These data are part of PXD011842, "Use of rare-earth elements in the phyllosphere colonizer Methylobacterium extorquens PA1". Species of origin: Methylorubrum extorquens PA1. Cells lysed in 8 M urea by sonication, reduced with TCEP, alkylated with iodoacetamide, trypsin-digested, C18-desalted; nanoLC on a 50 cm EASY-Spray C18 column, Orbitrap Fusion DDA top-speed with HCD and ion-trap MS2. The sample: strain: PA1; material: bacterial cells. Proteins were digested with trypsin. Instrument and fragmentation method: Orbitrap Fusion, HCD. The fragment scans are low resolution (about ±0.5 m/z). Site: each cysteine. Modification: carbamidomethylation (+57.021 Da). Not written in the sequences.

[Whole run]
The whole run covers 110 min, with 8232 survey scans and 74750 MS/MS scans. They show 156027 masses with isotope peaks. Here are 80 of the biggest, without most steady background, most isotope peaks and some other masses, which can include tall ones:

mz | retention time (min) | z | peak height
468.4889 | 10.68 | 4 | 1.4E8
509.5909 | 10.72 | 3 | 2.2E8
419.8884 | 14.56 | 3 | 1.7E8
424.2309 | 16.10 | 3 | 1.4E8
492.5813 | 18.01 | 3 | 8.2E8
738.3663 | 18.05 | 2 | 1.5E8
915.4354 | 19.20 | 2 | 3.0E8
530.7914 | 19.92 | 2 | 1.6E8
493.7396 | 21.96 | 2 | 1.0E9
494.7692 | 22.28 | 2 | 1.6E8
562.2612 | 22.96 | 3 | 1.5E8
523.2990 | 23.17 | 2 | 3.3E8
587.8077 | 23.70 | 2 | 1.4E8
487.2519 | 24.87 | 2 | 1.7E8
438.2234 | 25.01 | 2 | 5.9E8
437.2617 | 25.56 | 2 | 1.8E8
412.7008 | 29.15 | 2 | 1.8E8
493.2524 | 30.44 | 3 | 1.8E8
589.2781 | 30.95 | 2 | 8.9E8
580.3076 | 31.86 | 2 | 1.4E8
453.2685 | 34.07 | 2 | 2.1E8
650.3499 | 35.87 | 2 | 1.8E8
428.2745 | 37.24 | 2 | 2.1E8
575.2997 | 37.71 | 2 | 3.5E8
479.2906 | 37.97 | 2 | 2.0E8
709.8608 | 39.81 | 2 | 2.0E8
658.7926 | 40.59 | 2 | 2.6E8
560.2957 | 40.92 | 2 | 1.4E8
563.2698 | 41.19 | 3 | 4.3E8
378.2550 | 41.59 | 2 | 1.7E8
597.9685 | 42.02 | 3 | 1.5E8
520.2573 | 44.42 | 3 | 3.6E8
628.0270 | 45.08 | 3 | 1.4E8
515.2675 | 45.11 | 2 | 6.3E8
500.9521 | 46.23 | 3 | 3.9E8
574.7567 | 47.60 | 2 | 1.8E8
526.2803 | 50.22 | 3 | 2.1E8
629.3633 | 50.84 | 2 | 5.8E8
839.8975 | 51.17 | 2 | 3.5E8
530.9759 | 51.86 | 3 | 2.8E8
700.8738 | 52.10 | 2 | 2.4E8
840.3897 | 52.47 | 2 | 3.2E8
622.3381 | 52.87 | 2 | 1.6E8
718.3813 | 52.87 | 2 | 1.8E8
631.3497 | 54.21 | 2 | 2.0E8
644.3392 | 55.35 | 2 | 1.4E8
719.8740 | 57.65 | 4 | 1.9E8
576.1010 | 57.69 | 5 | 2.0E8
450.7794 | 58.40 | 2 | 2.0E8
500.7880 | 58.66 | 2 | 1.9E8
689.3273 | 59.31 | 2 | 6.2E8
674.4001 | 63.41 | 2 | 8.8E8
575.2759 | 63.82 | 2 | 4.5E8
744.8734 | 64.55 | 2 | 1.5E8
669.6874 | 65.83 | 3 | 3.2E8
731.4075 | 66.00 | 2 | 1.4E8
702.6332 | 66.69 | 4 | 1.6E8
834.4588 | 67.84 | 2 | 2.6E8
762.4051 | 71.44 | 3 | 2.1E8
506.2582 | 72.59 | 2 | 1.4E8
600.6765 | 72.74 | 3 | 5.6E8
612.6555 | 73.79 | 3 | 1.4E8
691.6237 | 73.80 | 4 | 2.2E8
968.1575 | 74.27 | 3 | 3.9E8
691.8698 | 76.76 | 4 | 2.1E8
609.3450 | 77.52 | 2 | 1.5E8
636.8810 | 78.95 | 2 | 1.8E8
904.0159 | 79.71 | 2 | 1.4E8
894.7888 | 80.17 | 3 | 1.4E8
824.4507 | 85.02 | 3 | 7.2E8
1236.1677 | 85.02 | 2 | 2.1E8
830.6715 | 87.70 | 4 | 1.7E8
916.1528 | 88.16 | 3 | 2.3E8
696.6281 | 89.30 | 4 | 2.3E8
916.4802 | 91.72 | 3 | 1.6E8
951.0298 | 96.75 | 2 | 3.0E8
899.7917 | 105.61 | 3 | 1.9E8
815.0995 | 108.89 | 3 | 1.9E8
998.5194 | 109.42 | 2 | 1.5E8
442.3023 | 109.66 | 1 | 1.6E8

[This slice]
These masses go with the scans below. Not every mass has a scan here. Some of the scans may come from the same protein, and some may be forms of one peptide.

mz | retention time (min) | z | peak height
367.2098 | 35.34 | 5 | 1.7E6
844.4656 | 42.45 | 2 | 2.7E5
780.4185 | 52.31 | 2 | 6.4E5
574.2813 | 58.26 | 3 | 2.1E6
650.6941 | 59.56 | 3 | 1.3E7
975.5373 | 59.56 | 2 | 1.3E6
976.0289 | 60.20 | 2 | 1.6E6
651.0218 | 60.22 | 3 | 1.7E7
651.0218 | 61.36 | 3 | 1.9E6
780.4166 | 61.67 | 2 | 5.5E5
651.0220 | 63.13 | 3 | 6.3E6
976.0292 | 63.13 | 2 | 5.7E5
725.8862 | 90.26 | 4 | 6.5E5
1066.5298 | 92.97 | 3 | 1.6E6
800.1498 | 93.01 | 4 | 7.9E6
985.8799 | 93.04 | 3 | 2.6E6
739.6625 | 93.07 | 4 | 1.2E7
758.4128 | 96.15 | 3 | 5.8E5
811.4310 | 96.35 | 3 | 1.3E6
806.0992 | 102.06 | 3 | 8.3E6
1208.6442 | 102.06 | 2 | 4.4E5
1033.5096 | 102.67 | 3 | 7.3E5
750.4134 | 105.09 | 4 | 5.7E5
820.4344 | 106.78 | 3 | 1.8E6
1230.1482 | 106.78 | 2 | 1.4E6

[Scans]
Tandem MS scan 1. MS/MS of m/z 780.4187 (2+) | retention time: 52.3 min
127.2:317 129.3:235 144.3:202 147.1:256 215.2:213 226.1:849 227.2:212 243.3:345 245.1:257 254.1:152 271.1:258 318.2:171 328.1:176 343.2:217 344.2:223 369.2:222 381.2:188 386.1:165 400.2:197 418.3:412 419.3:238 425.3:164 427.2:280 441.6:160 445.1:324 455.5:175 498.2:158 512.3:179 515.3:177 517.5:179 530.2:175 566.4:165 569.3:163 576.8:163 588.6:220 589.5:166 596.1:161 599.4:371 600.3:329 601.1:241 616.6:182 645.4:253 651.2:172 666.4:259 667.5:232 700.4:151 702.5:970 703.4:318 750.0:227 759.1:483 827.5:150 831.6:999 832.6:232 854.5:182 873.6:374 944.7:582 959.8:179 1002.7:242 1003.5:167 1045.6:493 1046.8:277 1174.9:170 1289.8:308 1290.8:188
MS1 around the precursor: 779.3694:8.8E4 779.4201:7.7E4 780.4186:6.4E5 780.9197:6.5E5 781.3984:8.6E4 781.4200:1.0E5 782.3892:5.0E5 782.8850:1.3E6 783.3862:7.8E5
Matched peaks: 831.6 = y(9), 702.5 = y(8), 944.7 = y(10), 1045.6 = y(11), 418.3 = y(4), 599.4 = b(5)-NH3, 243.3 = a(2), 703.4 = y(8) 13C, 1289.8 = y(13), 1046.8 = y(11) 13C, 271.1 = b(2), 147.1 = y(1), 645.4 = y(7), 832.6 = y(9) 13C, 344.2 = y(3)-NH3, 369.2 = b(3)-NH3, 1290.8 = y(13) 13C, 515.3 = b(4), 386.1 = b(3), 498.2 = b(4)-NH3, 254.1 = b(2)-NH3
Proposed peptide: K(carb)VDETLEGGAVGLTK [0.75]; or (carb)-KVDETLEGGAVGLTK [0.15]
Too few site-determining ions to place the modification firmly.

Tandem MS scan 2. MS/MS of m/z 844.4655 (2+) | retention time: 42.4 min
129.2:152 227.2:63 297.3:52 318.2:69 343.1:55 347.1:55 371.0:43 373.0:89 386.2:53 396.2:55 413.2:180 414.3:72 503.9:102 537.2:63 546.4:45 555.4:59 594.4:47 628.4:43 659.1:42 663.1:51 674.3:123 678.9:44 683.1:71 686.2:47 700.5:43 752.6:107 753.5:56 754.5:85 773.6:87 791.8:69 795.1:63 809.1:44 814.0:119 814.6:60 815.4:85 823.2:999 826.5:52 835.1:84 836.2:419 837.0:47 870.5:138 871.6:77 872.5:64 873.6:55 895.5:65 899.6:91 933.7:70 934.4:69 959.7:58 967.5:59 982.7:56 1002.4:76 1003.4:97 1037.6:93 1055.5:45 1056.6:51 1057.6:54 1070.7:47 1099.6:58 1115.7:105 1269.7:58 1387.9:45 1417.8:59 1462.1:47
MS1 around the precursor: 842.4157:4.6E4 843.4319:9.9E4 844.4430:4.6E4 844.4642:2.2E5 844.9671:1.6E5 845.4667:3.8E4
Matched peaks: 129.2 = y(1)-H2O, 1115.7 = y(11), 815.4 = b(7), 835.1 = parent-H2O++, 318.2 = y(2), 555.4 = b(5)-H2O, 1099.6 = b(11), 1269.7 = b(13), 982.7 = b(10)-H2O, 343.1 = b(3)
Proposed peptide: KVDETLEGGAVGLTK(carb)K [0.80]; or KVDETLEGGAVGLTKK(carb) [0.05]
Too few site-determining ions to place the modification firmly.

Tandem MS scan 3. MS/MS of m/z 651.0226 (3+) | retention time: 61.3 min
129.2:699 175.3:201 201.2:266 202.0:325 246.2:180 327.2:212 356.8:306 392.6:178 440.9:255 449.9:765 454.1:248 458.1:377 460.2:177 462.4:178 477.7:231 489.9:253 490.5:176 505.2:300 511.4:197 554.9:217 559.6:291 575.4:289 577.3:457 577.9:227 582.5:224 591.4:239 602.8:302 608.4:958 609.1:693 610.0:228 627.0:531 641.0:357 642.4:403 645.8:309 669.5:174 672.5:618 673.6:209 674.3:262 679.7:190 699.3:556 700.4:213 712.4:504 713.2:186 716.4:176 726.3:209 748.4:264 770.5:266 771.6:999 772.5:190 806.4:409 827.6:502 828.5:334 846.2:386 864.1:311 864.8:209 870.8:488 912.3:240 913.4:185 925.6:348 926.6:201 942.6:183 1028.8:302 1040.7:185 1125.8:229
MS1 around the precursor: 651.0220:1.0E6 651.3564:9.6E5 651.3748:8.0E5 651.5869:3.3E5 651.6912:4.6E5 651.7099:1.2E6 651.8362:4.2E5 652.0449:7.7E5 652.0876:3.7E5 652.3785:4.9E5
Matched peaks: 608.4 = y(17)+++, 129.2 = b(2) or y(1)-H2O, 712.4 = y(6), 577.3 = y(11)++, 806.4 = y(15)++, 925.6 = y(9), 356.8 = y(6)++, 770.5 = a(8), 748.4 = y(14)++, 912.3 = y(17)++, 926.6 = y(9) 13C, 713.2 = y(6) 13C, 1040.7 = y(10)
Proposed peptide: GAPDDLTKLN(deam)GVGPQLVQK [0.70]; or GAPDDLTKLNGVGPQLVQ(deam)K [0.20]; or GAPDDLTKLNGVGPQ(deam)LVQK [0.05]
Too few site-determining ions to place the modification firmly.

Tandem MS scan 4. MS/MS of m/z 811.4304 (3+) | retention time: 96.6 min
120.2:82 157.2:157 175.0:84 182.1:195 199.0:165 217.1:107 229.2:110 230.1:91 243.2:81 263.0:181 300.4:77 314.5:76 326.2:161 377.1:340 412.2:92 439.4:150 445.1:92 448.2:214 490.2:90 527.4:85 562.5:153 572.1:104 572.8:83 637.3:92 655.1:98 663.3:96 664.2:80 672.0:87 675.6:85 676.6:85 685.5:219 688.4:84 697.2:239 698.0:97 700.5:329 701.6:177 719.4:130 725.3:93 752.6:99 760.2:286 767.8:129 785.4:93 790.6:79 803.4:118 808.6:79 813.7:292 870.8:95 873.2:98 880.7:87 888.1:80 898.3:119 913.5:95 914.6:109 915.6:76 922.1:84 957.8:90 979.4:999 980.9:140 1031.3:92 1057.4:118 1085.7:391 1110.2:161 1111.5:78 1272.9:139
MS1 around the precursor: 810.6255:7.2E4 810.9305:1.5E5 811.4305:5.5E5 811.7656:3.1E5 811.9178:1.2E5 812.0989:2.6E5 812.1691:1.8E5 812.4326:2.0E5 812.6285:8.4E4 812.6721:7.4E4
Matched peaks: 979.4 = y(17)++, 1085.7 = y(20)++, 377.1 = b(4), 760.2 = y(13)++, 448.2 = a(5), 263.0 = b(2), 1272.9 = y(11), 1057.4 = y(19)++, 914.6 = b(9), 873.2 = y(15)++, 637.3 = y(11)++ or b(12)++, 688.4 = b(7), 120.2 = imm F, 243.2 = y(2)-NH3, 915.6 = b(9) 13C
Proposed peptide: DM(ox)GGVPDLLFVIDTNKEQLAIK [0.90]

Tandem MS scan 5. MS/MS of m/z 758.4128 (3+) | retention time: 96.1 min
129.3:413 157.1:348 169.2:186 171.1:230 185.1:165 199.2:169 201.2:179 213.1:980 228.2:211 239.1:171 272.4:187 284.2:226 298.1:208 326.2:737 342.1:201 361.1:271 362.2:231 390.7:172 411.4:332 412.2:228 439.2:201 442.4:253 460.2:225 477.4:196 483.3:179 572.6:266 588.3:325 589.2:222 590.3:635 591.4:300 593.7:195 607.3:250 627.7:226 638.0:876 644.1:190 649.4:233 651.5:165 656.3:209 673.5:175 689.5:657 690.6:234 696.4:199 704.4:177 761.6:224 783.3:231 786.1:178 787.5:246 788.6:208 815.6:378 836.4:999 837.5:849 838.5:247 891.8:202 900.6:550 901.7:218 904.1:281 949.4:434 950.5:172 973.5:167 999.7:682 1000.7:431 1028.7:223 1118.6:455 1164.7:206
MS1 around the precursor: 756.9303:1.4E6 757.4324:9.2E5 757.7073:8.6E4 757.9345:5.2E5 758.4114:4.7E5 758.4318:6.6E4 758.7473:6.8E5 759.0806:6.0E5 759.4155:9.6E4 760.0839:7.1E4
Matched peaks: 836.4 = y(7), 638.0 = y(11)++, 999.7 = b(11), 689.5 = y(6), 590.3 = y(5), 900.6 = b(10), 949.4 = y(8), 1000.7 = b(11) 13C, 129.3 = y(1)-H2O, 157.1 = a(2), 591.4 = y(5) 13C, 690.6 = y(6) 13C, 460.2 = y(4)-NH3, 901.7 = b(10) 13C, 477.4 = y(4), 950.5 = y(8) 13C, 185.1 = b(2)
Proposed peptide: ALGGIKDMGGVPDLLFVIDTNK [0.99]

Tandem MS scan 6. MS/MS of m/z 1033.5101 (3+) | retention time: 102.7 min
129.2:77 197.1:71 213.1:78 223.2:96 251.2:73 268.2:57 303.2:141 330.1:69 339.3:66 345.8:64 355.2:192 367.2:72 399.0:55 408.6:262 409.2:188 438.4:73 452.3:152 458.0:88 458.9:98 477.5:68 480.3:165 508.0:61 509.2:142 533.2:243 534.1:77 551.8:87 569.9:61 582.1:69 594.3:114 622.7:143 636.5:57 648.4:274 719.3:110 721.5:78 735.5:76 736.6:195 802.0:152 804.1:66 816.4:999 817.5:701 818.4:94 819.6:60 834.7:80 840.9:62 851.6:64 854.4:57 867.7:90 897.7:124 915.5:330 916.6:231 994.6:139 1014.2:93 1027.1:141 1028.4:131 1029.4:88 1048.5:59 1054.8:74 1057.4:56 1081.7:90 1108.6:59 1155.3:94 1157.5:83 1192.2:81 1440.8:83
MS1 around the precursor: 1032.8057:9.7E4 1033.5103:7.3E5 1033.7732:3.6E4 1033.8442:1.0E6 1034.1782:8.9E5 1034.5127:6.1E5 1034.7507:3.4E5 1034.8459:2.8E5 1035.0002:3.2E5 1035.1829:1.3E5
Matched peaks: 816.4 = y(8), 915.5 = y(9), 648.4 = y(6), 533.2 = y(5), 916.6 = y(9) 13C, 480.3 = b(5), 452.3 = a(5), 303.2 = y(3), 1027.1 = b(20)-H2O++, 1028.4 = y(10), 594.3 = a(7), 719.3 = y(7), 1029.4 = y(10) 13C, 834.7 = b(9), 534.1 = y(5) 13C, 735.5 = b(8), 854.4 = b(17)++
Proposed peptide: LGIPVAAIVDTNCNPDGISYIVPAN(deam)DDAGR [0.85]; or none of these [0.15]

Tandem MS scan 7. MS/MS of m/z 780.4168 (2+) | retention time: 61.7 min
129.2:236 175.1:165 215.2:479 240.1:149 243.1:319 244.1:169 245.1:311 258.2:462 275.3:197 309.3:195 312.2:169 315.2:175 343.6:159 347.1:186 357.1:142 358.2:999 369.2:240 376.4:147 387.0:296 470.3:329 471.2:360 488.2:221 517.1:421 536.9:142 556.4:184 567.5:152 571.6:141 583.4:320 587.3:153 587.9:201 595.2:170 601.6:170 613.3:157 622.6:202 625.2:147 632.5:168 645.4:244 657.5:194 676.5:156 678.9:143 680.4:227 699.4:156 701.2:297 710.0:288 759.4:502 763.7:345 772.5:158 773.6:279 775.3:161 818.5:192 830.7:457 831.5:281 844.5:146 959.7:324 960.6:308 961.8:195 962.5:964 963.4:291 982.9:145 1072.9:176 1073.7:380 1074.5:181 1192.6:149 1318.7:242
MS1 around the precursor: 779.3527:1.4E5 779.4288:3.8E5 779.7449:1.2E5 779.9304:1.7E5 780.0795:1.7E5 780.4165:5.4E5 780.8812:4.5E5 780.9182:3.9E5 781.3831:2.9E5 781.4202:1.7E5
Matched peaks: 258.2 = b(2), 830.7 = y(9), 470.3 = b(4)-H2O, 959.7 = y(10), 583.4 = b(5)-H2O, 773.6 = y(8), 645.4 = y(6), 369.2 = b(3)-H2O, 129.2 = y(1)-H2O, 488.2 = b(4), 275.3 = y(2), 1072.9 = y(11), 601.6 = b(5), 240.1 = b(2)-H2O, 376.4 = y(3), 844.5 = b(8), 536.9 = y(11)++
Proposed peptide: (carb)-VDETLEGGAVGLTKK [0.60]; or none of these [0.40]

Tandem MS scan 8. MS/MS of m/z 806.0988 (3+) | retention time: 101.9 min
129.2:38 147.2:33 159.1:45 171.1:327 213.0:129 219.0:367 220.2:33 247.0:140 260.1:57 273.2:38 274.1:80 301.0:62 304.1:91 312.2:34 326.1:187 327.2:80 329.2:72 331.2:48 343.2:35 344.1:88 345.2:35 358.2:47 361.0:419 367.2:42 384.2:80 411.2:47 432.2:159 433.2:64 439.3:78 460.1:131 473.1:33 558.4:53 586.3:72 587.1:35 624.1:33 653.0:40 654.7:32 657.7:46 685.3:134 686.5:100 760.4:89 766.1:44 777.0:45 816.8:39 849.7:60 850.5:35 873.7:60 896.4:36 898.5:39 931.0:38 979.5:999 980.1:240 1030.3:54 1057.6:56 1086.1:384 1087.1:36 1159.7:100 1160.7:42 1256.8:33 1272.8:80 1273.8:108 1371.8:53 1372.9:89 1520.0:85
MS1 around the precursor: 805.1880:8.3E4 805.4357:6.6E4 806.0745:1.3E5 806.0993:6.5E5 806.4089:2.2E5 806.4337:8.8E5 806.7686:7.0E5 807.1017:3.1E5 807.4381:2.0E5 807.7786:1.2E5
Compared with scan 4, the neutral mass is about 15.99 Da lighter. Shared peaks include that scan's y(11), y(13)++ and y(17)++. Moved by the same mass: that scan's b(2) to 247.0, b(4) to 361.0, b(9) to 898.5.
Matched peaks: 979.5 = y(17)++, 361.0 = b(4), 219.0 = a(2), 432.2 = a(5), 247.0 = b(2), 460.1 = b(5), 1159.7 = y(10), 304.1 = b(3), 1372.9 = b(13), 760.4 = y(13)++, 344.1 = b(4)-NH3, 1272.8 = y(11), 260.1 = y(2), 1371.8 = y(12), 331.2 = y(3), 1160.7 = y(10) 13C, 816.8 = y(14)++, 898.5 = b(9), 129.2 = y(1)-H2O, 343.2 = b(4)-H2O, 147.2 = y(1)
Proposed peptide: DMGGVPDLLFVIDTNKEQLAIK [0.99]

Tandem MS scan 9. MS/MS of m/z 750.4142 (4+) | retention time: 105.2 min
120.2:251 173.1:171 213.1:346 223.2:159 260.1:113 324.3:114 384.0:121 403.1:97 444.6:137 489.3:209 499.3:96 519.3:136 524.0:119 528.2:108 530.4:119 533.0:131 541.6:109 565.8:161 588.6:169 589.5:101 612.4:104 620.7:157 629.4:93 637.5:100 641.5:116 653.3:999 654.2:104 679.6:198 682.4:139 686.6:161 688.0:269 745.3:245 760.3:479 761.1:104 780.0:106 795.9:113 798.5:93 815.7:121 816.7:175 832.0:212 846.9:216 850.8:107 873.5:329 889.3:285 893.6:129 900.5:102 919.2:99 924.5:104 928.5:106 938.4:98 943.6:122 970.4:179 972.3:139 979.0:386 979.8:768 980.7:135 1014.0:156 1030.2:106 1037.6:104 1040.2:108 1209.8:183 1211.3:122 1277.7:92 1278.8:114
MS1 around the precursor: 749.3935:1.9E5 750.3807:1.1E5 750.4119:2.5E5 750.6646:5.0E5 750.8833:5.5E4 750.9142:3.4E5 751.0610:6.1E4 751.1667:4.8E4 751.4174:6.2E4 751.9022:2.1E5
Matched peaks: 653.3 = y(17)+++, 760.3 = y(13)++, 979.0 = y(17)++, 120.2 = imm F, 816.7 = y(14)++, 686.6 = y(12)++ or y(18)+++, 943.6 = y(8), 324.3 = b(4)-H2O, 260.1 = y(2)
Proposed peptide: (carb)-ALGGIKDMGGVPDLLFVIDTNKEQLAIK [0.20]; or ALGGIK(carb)DMGGVPDLLFVIDTNKEQLAIK [0.15]; or none of these [0.65]
Too few site-determining ions to place the modification firmly.

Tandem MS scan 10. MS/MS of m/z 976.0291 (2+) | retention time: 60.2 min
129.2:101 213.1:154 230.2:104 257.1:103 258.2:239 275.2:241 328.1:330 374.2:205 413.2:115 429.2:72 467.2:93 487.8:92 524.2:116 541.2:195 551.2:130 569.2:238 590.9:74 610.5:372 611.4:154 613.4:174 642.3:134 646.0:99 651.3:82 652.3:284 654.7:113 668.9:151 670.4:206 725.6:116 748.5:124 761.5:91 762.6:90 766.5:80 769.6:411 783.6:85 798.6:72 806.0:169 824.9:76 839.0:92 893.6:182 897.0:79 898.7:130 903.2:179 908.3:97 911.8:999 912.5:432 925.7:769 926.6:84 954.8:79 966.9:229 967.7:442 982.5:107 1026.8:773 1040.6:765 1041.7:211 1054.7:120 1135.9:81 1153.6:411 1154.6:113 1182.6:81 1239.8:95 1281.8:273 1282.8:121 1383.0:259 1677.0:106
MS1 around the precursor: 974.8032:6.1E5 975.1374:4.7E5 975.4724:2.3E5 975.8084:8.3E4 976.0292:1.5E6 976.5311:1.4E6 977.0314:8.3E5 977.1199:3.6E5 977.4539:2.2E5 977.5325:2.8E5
Matched peaks: 911.8 = b(9) or y(17)++, 1026.8 = b(10), 925.7 = y(9), 1040.6 = y(10), 769.6 = y(7), 1153.6 = y(11), 652.3 = b(7)-H2O, 1281.8 = y(12), 1383.0 = y(13), 275.2 = y(2), 258.2 = y(2)-NH3, 569.2 = b(6), 1041.7 = y(10) 13C, 670.4 = b(7), 374.2 = y(3), 541.2 = a(6), 893.6 = b(9)-H2O, 903.2 = b(18)++ or y(17)-H2O++, 806.0 = y(15)++, 642.3 = a(7), 551.2 = b(6)-H2O, 748.5 = y(14)++, 1282.8 = y(12) 13C, 1154.6 = y(11) 13C, 1677.0 = b(17), 257.1 = y(2)-H2O, 129.2 = b(2) or y(1)-H2O, 1239.8 = b(13), 926.6 = y(9) 13C, 1182.6 = b(12), 798.6 = b(8)
Proposed peptide: GAPDDLTKLN(deam)GVGPQLVQK [0.98]

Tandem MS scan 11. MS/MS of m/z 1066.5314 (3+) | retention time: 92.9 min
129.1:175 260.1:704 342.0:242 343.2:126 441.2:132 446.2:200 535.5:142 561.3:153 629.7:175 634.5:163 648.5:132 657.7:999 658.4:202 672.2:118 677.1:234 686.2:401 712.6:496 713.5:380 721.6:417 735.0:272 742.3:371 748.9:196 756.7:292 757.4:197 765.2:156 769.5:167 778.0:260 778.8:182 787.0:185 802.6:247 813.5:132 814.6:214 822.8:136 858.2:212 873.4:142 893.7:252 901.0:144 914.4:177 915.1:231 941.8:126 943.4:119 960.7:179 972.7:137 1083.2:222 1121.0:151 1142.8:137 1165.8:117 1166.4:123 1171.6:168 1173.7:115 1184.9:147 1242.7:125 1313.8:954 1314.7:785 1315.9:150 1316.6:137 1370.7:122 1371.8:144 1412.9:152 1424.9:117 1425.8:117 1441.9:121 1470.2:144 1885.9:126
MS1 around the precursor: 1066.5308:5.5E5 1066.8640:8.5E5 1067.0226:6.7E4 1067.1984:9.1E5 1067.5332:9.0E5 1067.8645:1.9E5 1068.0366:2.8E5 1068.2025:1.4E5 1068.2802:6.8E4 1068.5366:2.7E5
Matched peaks: 657.7 = y(12)++, 1313.8 = y(12), 260.1 = y(2), 721.6 = y(13)++, 686.2 = b(11)++, 742.3 = b(12)++, 756.7 = b(7), 778.0 = b(13)++ or y(14)-H2O++, 893.7 = b(8), 802.6 = y(7), 858.2 = y(16)++, 446.2 = y(4), 787.0 = y(14)++, 914.4 = y(17)++, 561.3 = y(5), 972.7 = y(9), 822.8 = y(15)++, 813.5 = b(14)++ or y(15)-H2O++, 1242.7 = b(10), 1370.7 = b(11), 1441.9 = y(13), 943.4 = b(16)++, 1425.8 = y(13)-NH3 13C, 1424.9 = y(13)-NH3
Proposed peptide: LNDAGVWHYWQIAAMQPEDVAKLDADLK [0.99]

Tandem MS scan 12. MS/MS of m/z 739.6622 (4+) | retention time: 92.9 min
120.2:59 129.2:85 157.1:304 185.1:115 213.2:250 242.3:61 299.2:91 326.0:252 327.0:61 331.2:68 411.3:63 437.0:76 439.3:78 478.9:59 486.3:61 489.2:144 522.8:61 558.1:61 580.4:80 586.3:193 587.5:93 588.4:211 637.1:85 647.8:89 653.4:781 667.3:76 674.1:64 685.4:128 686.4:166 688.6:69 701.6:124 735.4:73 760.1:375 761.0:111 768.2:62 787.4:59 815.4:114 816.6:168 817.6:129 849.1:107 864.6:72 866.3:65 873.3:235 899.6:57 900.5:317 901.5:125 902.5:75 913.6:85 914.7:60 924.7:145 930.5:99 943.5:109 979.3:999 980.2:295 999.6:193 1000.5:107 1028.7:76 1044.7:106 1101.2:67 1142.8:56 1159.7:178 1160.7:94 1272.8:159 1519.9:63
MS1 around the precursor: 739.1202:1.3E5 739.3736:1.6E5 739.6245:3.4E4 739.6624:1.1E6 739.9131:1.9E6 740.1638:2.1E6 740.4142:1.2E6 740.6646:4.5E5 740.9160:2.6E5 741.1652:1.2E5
Against scan 8, this peptide measures about 539.35 Da heavier. The peaks in common include that scan's y(3), y(10), y(11), y(13)++, y(14)++ and y(17)++. Moved by the same mass: scan 8's b(4) to 900.5 (b(10) here), b(5) to 999.6 (b(11) here).
Matched peaks: 979.3 = y(17)++, 653.4 = y(17)+++, 760.1 = y(13)++, 900.5 = b(10), 157.1 = a(2), 873.3 = y(15)++, 999.6 = b(11), 1159.7 = y(10), 816.6 = y(14)++, 686.4 = y(18)+++ or y(12)++, 1272.8 = y(11), 924.7 = y(26)+++, 901.5 = b(10) 13C, 701.6 = y(6), 185.1 = b(2), 815.4 = a(9), 943.5 = y(8), 1000.5 = b(11) 13C, 849.1 = y(23)+++, 1044.7 = y(9), 930.5 = y(16)++, 1160.7 = y(10) 13C, 299.2 = b(4), 637.1 = y(11)++, 129.2 = y(1)-H2O, 580.4 = y(10)++, 1028.7 = y(18)++, 735.4 = parent-H2O++++, 331.2 = y(3), 522.8 = y(9)++, 120.2 = imm F
Proposed peptide: ALGGIKDMGGVPDLLFVIDTNKEQLAIK [0.99]

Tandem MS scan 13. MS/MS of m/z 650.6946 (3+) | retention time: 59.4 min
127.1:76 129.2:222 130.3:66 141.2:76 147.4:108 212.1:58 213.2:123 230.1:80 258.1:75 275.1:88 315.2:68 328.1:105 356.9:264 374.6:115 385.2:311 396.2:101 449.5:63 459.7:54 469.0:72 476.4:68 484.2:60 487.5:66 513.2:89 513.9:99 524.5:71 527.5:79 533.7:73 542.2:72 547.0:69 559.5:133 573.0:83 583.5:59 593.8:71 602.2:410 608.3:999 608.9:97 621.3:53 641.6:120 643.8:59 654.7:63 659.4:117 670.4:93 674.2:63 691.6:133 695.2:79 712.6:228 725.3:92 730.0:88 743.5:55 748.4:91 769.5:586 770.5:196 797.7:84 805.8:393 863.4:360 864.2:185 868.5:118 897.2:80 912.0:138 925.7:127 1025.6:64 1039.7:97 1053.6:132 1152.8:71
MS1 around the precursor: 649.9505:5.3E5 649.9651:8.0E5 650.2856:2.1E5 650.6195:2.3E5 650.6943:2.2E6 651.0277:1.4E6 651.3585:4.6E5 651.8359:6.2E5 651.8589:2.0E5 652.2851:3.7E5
Relative to scan 10, this peptide measures about 0.98 Da lighter. The peaks in common include that scan's b(7), y(2), y(3), y(7), y(9), y(14)++ and y(15)++.
Matched peaks: 608.3 = y(17)+++, 769.5 = y(7), 805.8 = y(15)++, 863.4 = y(16)++, 385.2 = y(7)++, 356.9 = y(6)++, 712.6 = y(6), 129.2 = b(2), 770.5 = y(7) 13C, 691.6 = y(13)++, 925.7 = y(9), 868.5 = y(8), 659.4 = b(14)-H2O++, 374.6 = y(3), 147.4 = y(1), 1039.7 = y(10), 670.4 = b(7), 748.4 = y(14)++, 275.1 = y(2), 542.2 = b(11)++, 1152.8 = y(11), 487.5 = y(4), 1025.6 = b(10)
Proposed peptide: GAPDDLTKLNGVGPQLVQK [0.99]

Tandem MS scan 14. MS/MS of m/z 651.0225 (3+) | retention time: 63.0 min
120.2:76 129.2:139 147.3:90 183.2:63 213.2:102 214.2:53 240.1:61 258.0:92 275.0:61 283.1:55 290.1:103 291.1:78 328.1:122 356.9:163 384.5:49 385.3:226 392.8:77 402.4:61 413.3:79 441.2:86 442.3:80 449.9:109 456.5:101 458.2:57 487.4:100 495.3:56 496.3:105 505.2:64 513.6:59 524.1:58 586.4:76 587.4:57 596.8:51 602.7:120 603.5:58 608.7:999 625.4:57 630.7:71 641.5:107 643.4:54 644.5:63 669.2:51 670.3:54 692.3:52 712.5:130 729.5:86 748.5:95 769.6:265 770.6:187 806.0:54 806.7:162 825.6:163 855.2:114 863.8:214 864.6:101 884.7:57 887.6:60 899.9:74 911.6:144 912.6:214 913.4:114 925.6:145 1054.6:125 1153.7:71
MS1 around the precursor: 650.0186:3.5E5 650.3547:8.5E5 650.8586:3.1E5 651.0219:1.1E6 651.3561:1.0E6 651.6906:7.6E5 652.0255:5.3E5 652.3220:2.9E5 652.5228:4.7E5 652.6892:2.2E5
Same neutral mass as scan 10, in a different charge state, but 3 min later. Shared peaks include scan 10's b(7), y(7), y(9), y(11), y(14)++ and y(15)++.
Matched peaks: 608.7 = y(17)+++, 769.6 = y(7), 385.3 = y(7)++, 863.8 = y(16)++, 356.9 = y(6)++, 925.6 = y(9), 911.6 = b(9), 129.2 = b(2), 712.5 = y(6), 641.5 = y(12)++, 456.5 = b(9)++, 487.4 = y(4), 748.5 = y(14)++, 147.3 = y(1), 1153.7 = y(11), 806.0 = y(15)++, 670.3 = b(7)
Proposed peptide: GAPDDLTKLN(deam)GVGPQLVQK [0.95]

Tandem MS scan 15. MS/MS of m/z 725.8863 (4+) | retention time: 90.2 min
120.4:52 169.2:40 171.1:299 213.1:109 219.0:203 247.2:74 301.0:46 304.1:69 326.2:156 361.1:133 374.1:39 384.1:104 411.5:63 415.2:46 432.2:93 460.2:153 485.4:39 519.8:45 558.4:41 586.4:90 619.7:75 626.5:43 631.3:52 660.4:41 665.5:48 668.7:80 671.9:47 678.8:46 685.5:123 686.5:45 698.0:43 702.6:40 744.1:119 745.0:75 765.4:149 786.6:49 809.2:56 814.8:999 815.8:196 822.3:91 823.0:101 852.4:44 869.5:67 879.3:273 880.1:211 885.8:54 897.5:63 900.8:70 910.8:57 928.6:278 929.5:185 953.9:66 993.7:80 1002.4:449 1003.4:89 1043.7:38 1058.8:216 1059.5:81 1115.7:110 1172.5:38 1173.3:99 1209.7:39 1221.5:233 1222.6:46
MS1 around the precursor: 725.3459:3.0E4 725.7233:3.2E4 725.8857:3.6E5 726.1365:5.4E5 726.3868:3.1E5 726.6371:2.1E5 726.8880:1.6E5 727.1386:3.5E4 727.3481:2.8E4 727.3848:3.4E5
Relative to scan 8, the neutral mass is about 484.24 Da heavier. Recurring here: scan 8's b(2), b(3), b(4) and b(5). Moved by the same mass, divided by the ion's charge: that scan's y(1) to 631.3 (y(5) here), y(13)++ to 1002.4 (y(17)++ here), y(14)++ to 1058.8 (y(18)++ here), y(17)++ to 1221.5 (y(21)++ here).
Matched peaks: 814.8 = y(21)+++, 1002.4 = y(17)++, 928.6 = y(8), 879.3 = y(15)++, 1221.5 = y(21)++, 1058.8 = y(18)++, 219.0 = a(2), 929.5 = y(8) 13C, 460.2 = b(5), 765.4 = y(13)++, 361.1 = b(4), 744.1 = y(19)+++, 432.2 = a(5), 822.3 = y(14)++, 586.4 = y(15)+++, 247.2 = b(2), 304.1 = b(3), 631.3 = y(5), 374.1 = y(3), 1043.7 = b(19)++
Proposed peptide: DMGGVPDLLFVIDTNKEQLAIKEAQR [0.99]

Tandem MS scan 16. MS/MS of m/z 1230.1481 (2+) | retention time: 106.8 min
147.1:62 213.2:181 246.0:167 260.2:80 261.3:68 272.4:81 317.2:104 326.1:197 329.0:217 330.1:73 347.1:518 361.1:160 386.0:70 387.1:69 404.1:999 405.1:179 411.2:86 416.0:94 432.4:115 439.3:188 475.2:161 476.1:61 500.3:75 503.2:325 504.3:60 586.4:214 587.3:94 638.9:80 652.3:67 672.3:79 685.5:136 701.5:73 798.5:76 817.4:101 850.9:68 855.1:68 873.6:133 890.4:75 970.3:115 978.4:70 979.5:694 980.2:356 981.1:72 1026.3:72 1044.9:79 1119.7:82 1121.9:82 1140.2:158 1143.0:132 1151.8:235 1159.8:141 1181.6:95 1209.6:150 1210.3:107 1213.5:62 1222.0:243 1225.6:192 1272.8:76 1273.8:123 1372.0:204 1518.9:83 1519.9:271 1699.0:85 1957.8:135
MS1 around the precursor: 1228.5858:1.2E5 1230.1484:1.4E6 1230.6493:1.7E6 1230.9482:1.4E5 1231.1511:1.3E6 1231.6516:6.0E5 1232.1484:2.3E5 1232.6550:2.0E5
Compared with scan 8, the neutral mass is about 43.01 Da heavier. Shared peaks include scan 8's y(1), y(2), y(10), y(11), y(12) and y(17)++. Shifted by that mass: that scan's b(3) to 347.1, b(4) to 404.1, b(5) to 503.2.
Matched peaks: 404.1 = b(4), 979.5 = y(17)++, 347.1 = b(3), 503.2 = b(5), 1222.0 = parent-NH3++, 329.0 = b(3)-H2O, 1372.0 = y(12), 405.1 = b(4) 13C, 475.2 = a(5), 1159.8 = y(10), 970.3 = y(17)-H2O++, 1518.9 = y(13), 260.2 = y(2), 1272.8 = y(11), 701.5 = y(6), 386.0 = b(4)-H2O, 147.1 = y(1), 504.3 = b(5) 13C
Proposed peptide: (carb)-DMGGVPDLLFVIDTNKEQLAIK [0.90]

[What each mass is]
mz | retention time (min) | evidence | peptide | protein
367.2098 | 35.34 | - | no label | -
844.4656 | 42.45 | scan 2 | KVDETLEGGAVGLTK(carb)K (site uncertain) | rpsB
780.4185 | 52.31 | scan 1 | K(carb)VDETLEGGAVGLTK (site uncertain) | rpsB
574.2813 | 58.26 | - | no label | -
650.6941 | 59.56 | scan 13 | GAPDDLTKLNGVGPQLVQK | rpsB
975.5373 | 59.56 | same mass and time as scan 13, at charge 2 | GAPDDLTKLNGVGPQLVQK | rpsB
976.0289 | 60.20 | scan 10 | GAPDDLTKLN(deam)GVGPQLVQK | rpsB
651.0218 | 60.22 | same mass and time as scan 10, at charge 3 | GAPDDLTKLN(deam)GVGPQLVQK | rpsB
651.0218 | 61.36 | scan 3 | GAPDDLTKLN(deam)GVGPQLVQK (site uncertain) | rpsB
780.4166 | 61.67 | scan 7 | (carb)-VDETLEGGAVGLTKK (uncertain) | rpsB, if the peptide is right
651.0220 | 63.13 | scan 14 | GAPDDLTKLN(deam)GVGPQLVQK | rpsB
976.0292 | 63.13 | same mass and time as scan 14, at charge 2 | GAPDDLTKLN(deam)GVGPQLVQK | rpsB
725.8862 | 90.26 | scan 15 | DMGGVPDLLFVIDTNKEQLAIKEAQR | rpsB
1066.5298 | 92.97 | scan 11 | LNDAGVWHYWQIAAMQPEDVAKLDADLK | rpsB
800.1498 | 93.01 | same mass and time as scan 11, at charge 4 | LNDAGVWHYWQIAAMQPEDVAKLDADLK | rpsB
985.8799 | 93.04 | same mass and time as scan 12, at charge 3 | ALGGIKDMGGVPDLLFVIDTNKEQLAIK | rpsB
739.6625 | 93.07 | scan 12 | ALGGIKDMGGVPDLLFVIDTNKEQLAIK | rpsB
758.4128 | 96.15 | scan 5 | ALGGIKDMGGVPDLLFVIDTNK | rpsB
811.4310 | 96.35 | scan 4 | DM(ox)GGVPDLLFVIDTNKEQLAIK | rpsB
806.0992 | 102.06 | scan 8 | DMGGVPDLLFVIDTNKEQLAIK | rpsB
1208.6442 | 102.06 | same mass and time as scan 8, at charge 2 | DMGGVPDLLFVIDTNKEQLAIK | rpsB
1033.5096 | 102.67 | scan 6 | LGIPVAAIVDTNCNPDGISYIVPAN(deam)DDAGR | rpsB
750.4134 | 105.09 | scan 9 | (carb)-ALGGIKDMGGVPDLLFVIDTNKEQLAIK (only a guess) | rpsB, if the peptide is right
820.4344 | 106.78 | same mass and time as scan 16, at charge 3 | (carb)-DMGGVPDLLFVIDTNKEQLAIK | rpsB
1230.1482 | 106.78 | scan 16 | (carb)-DMGGVPDLLFVIDTNKEQLAIK | rpsB

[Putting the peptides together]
- Scans 1, 2, 3, 4, 5, 6, 8, 10, 11, 12, 13, 14, 15 and 16: 9 peptides of Small ribosomal subunit protein uS2 (rpsB, A9W4G3, Methylorubrum extorquens). These scans cover residues 117-132, 147-208 and 286-332 of its 355 residues. Scans 7 and 9 may belong here too.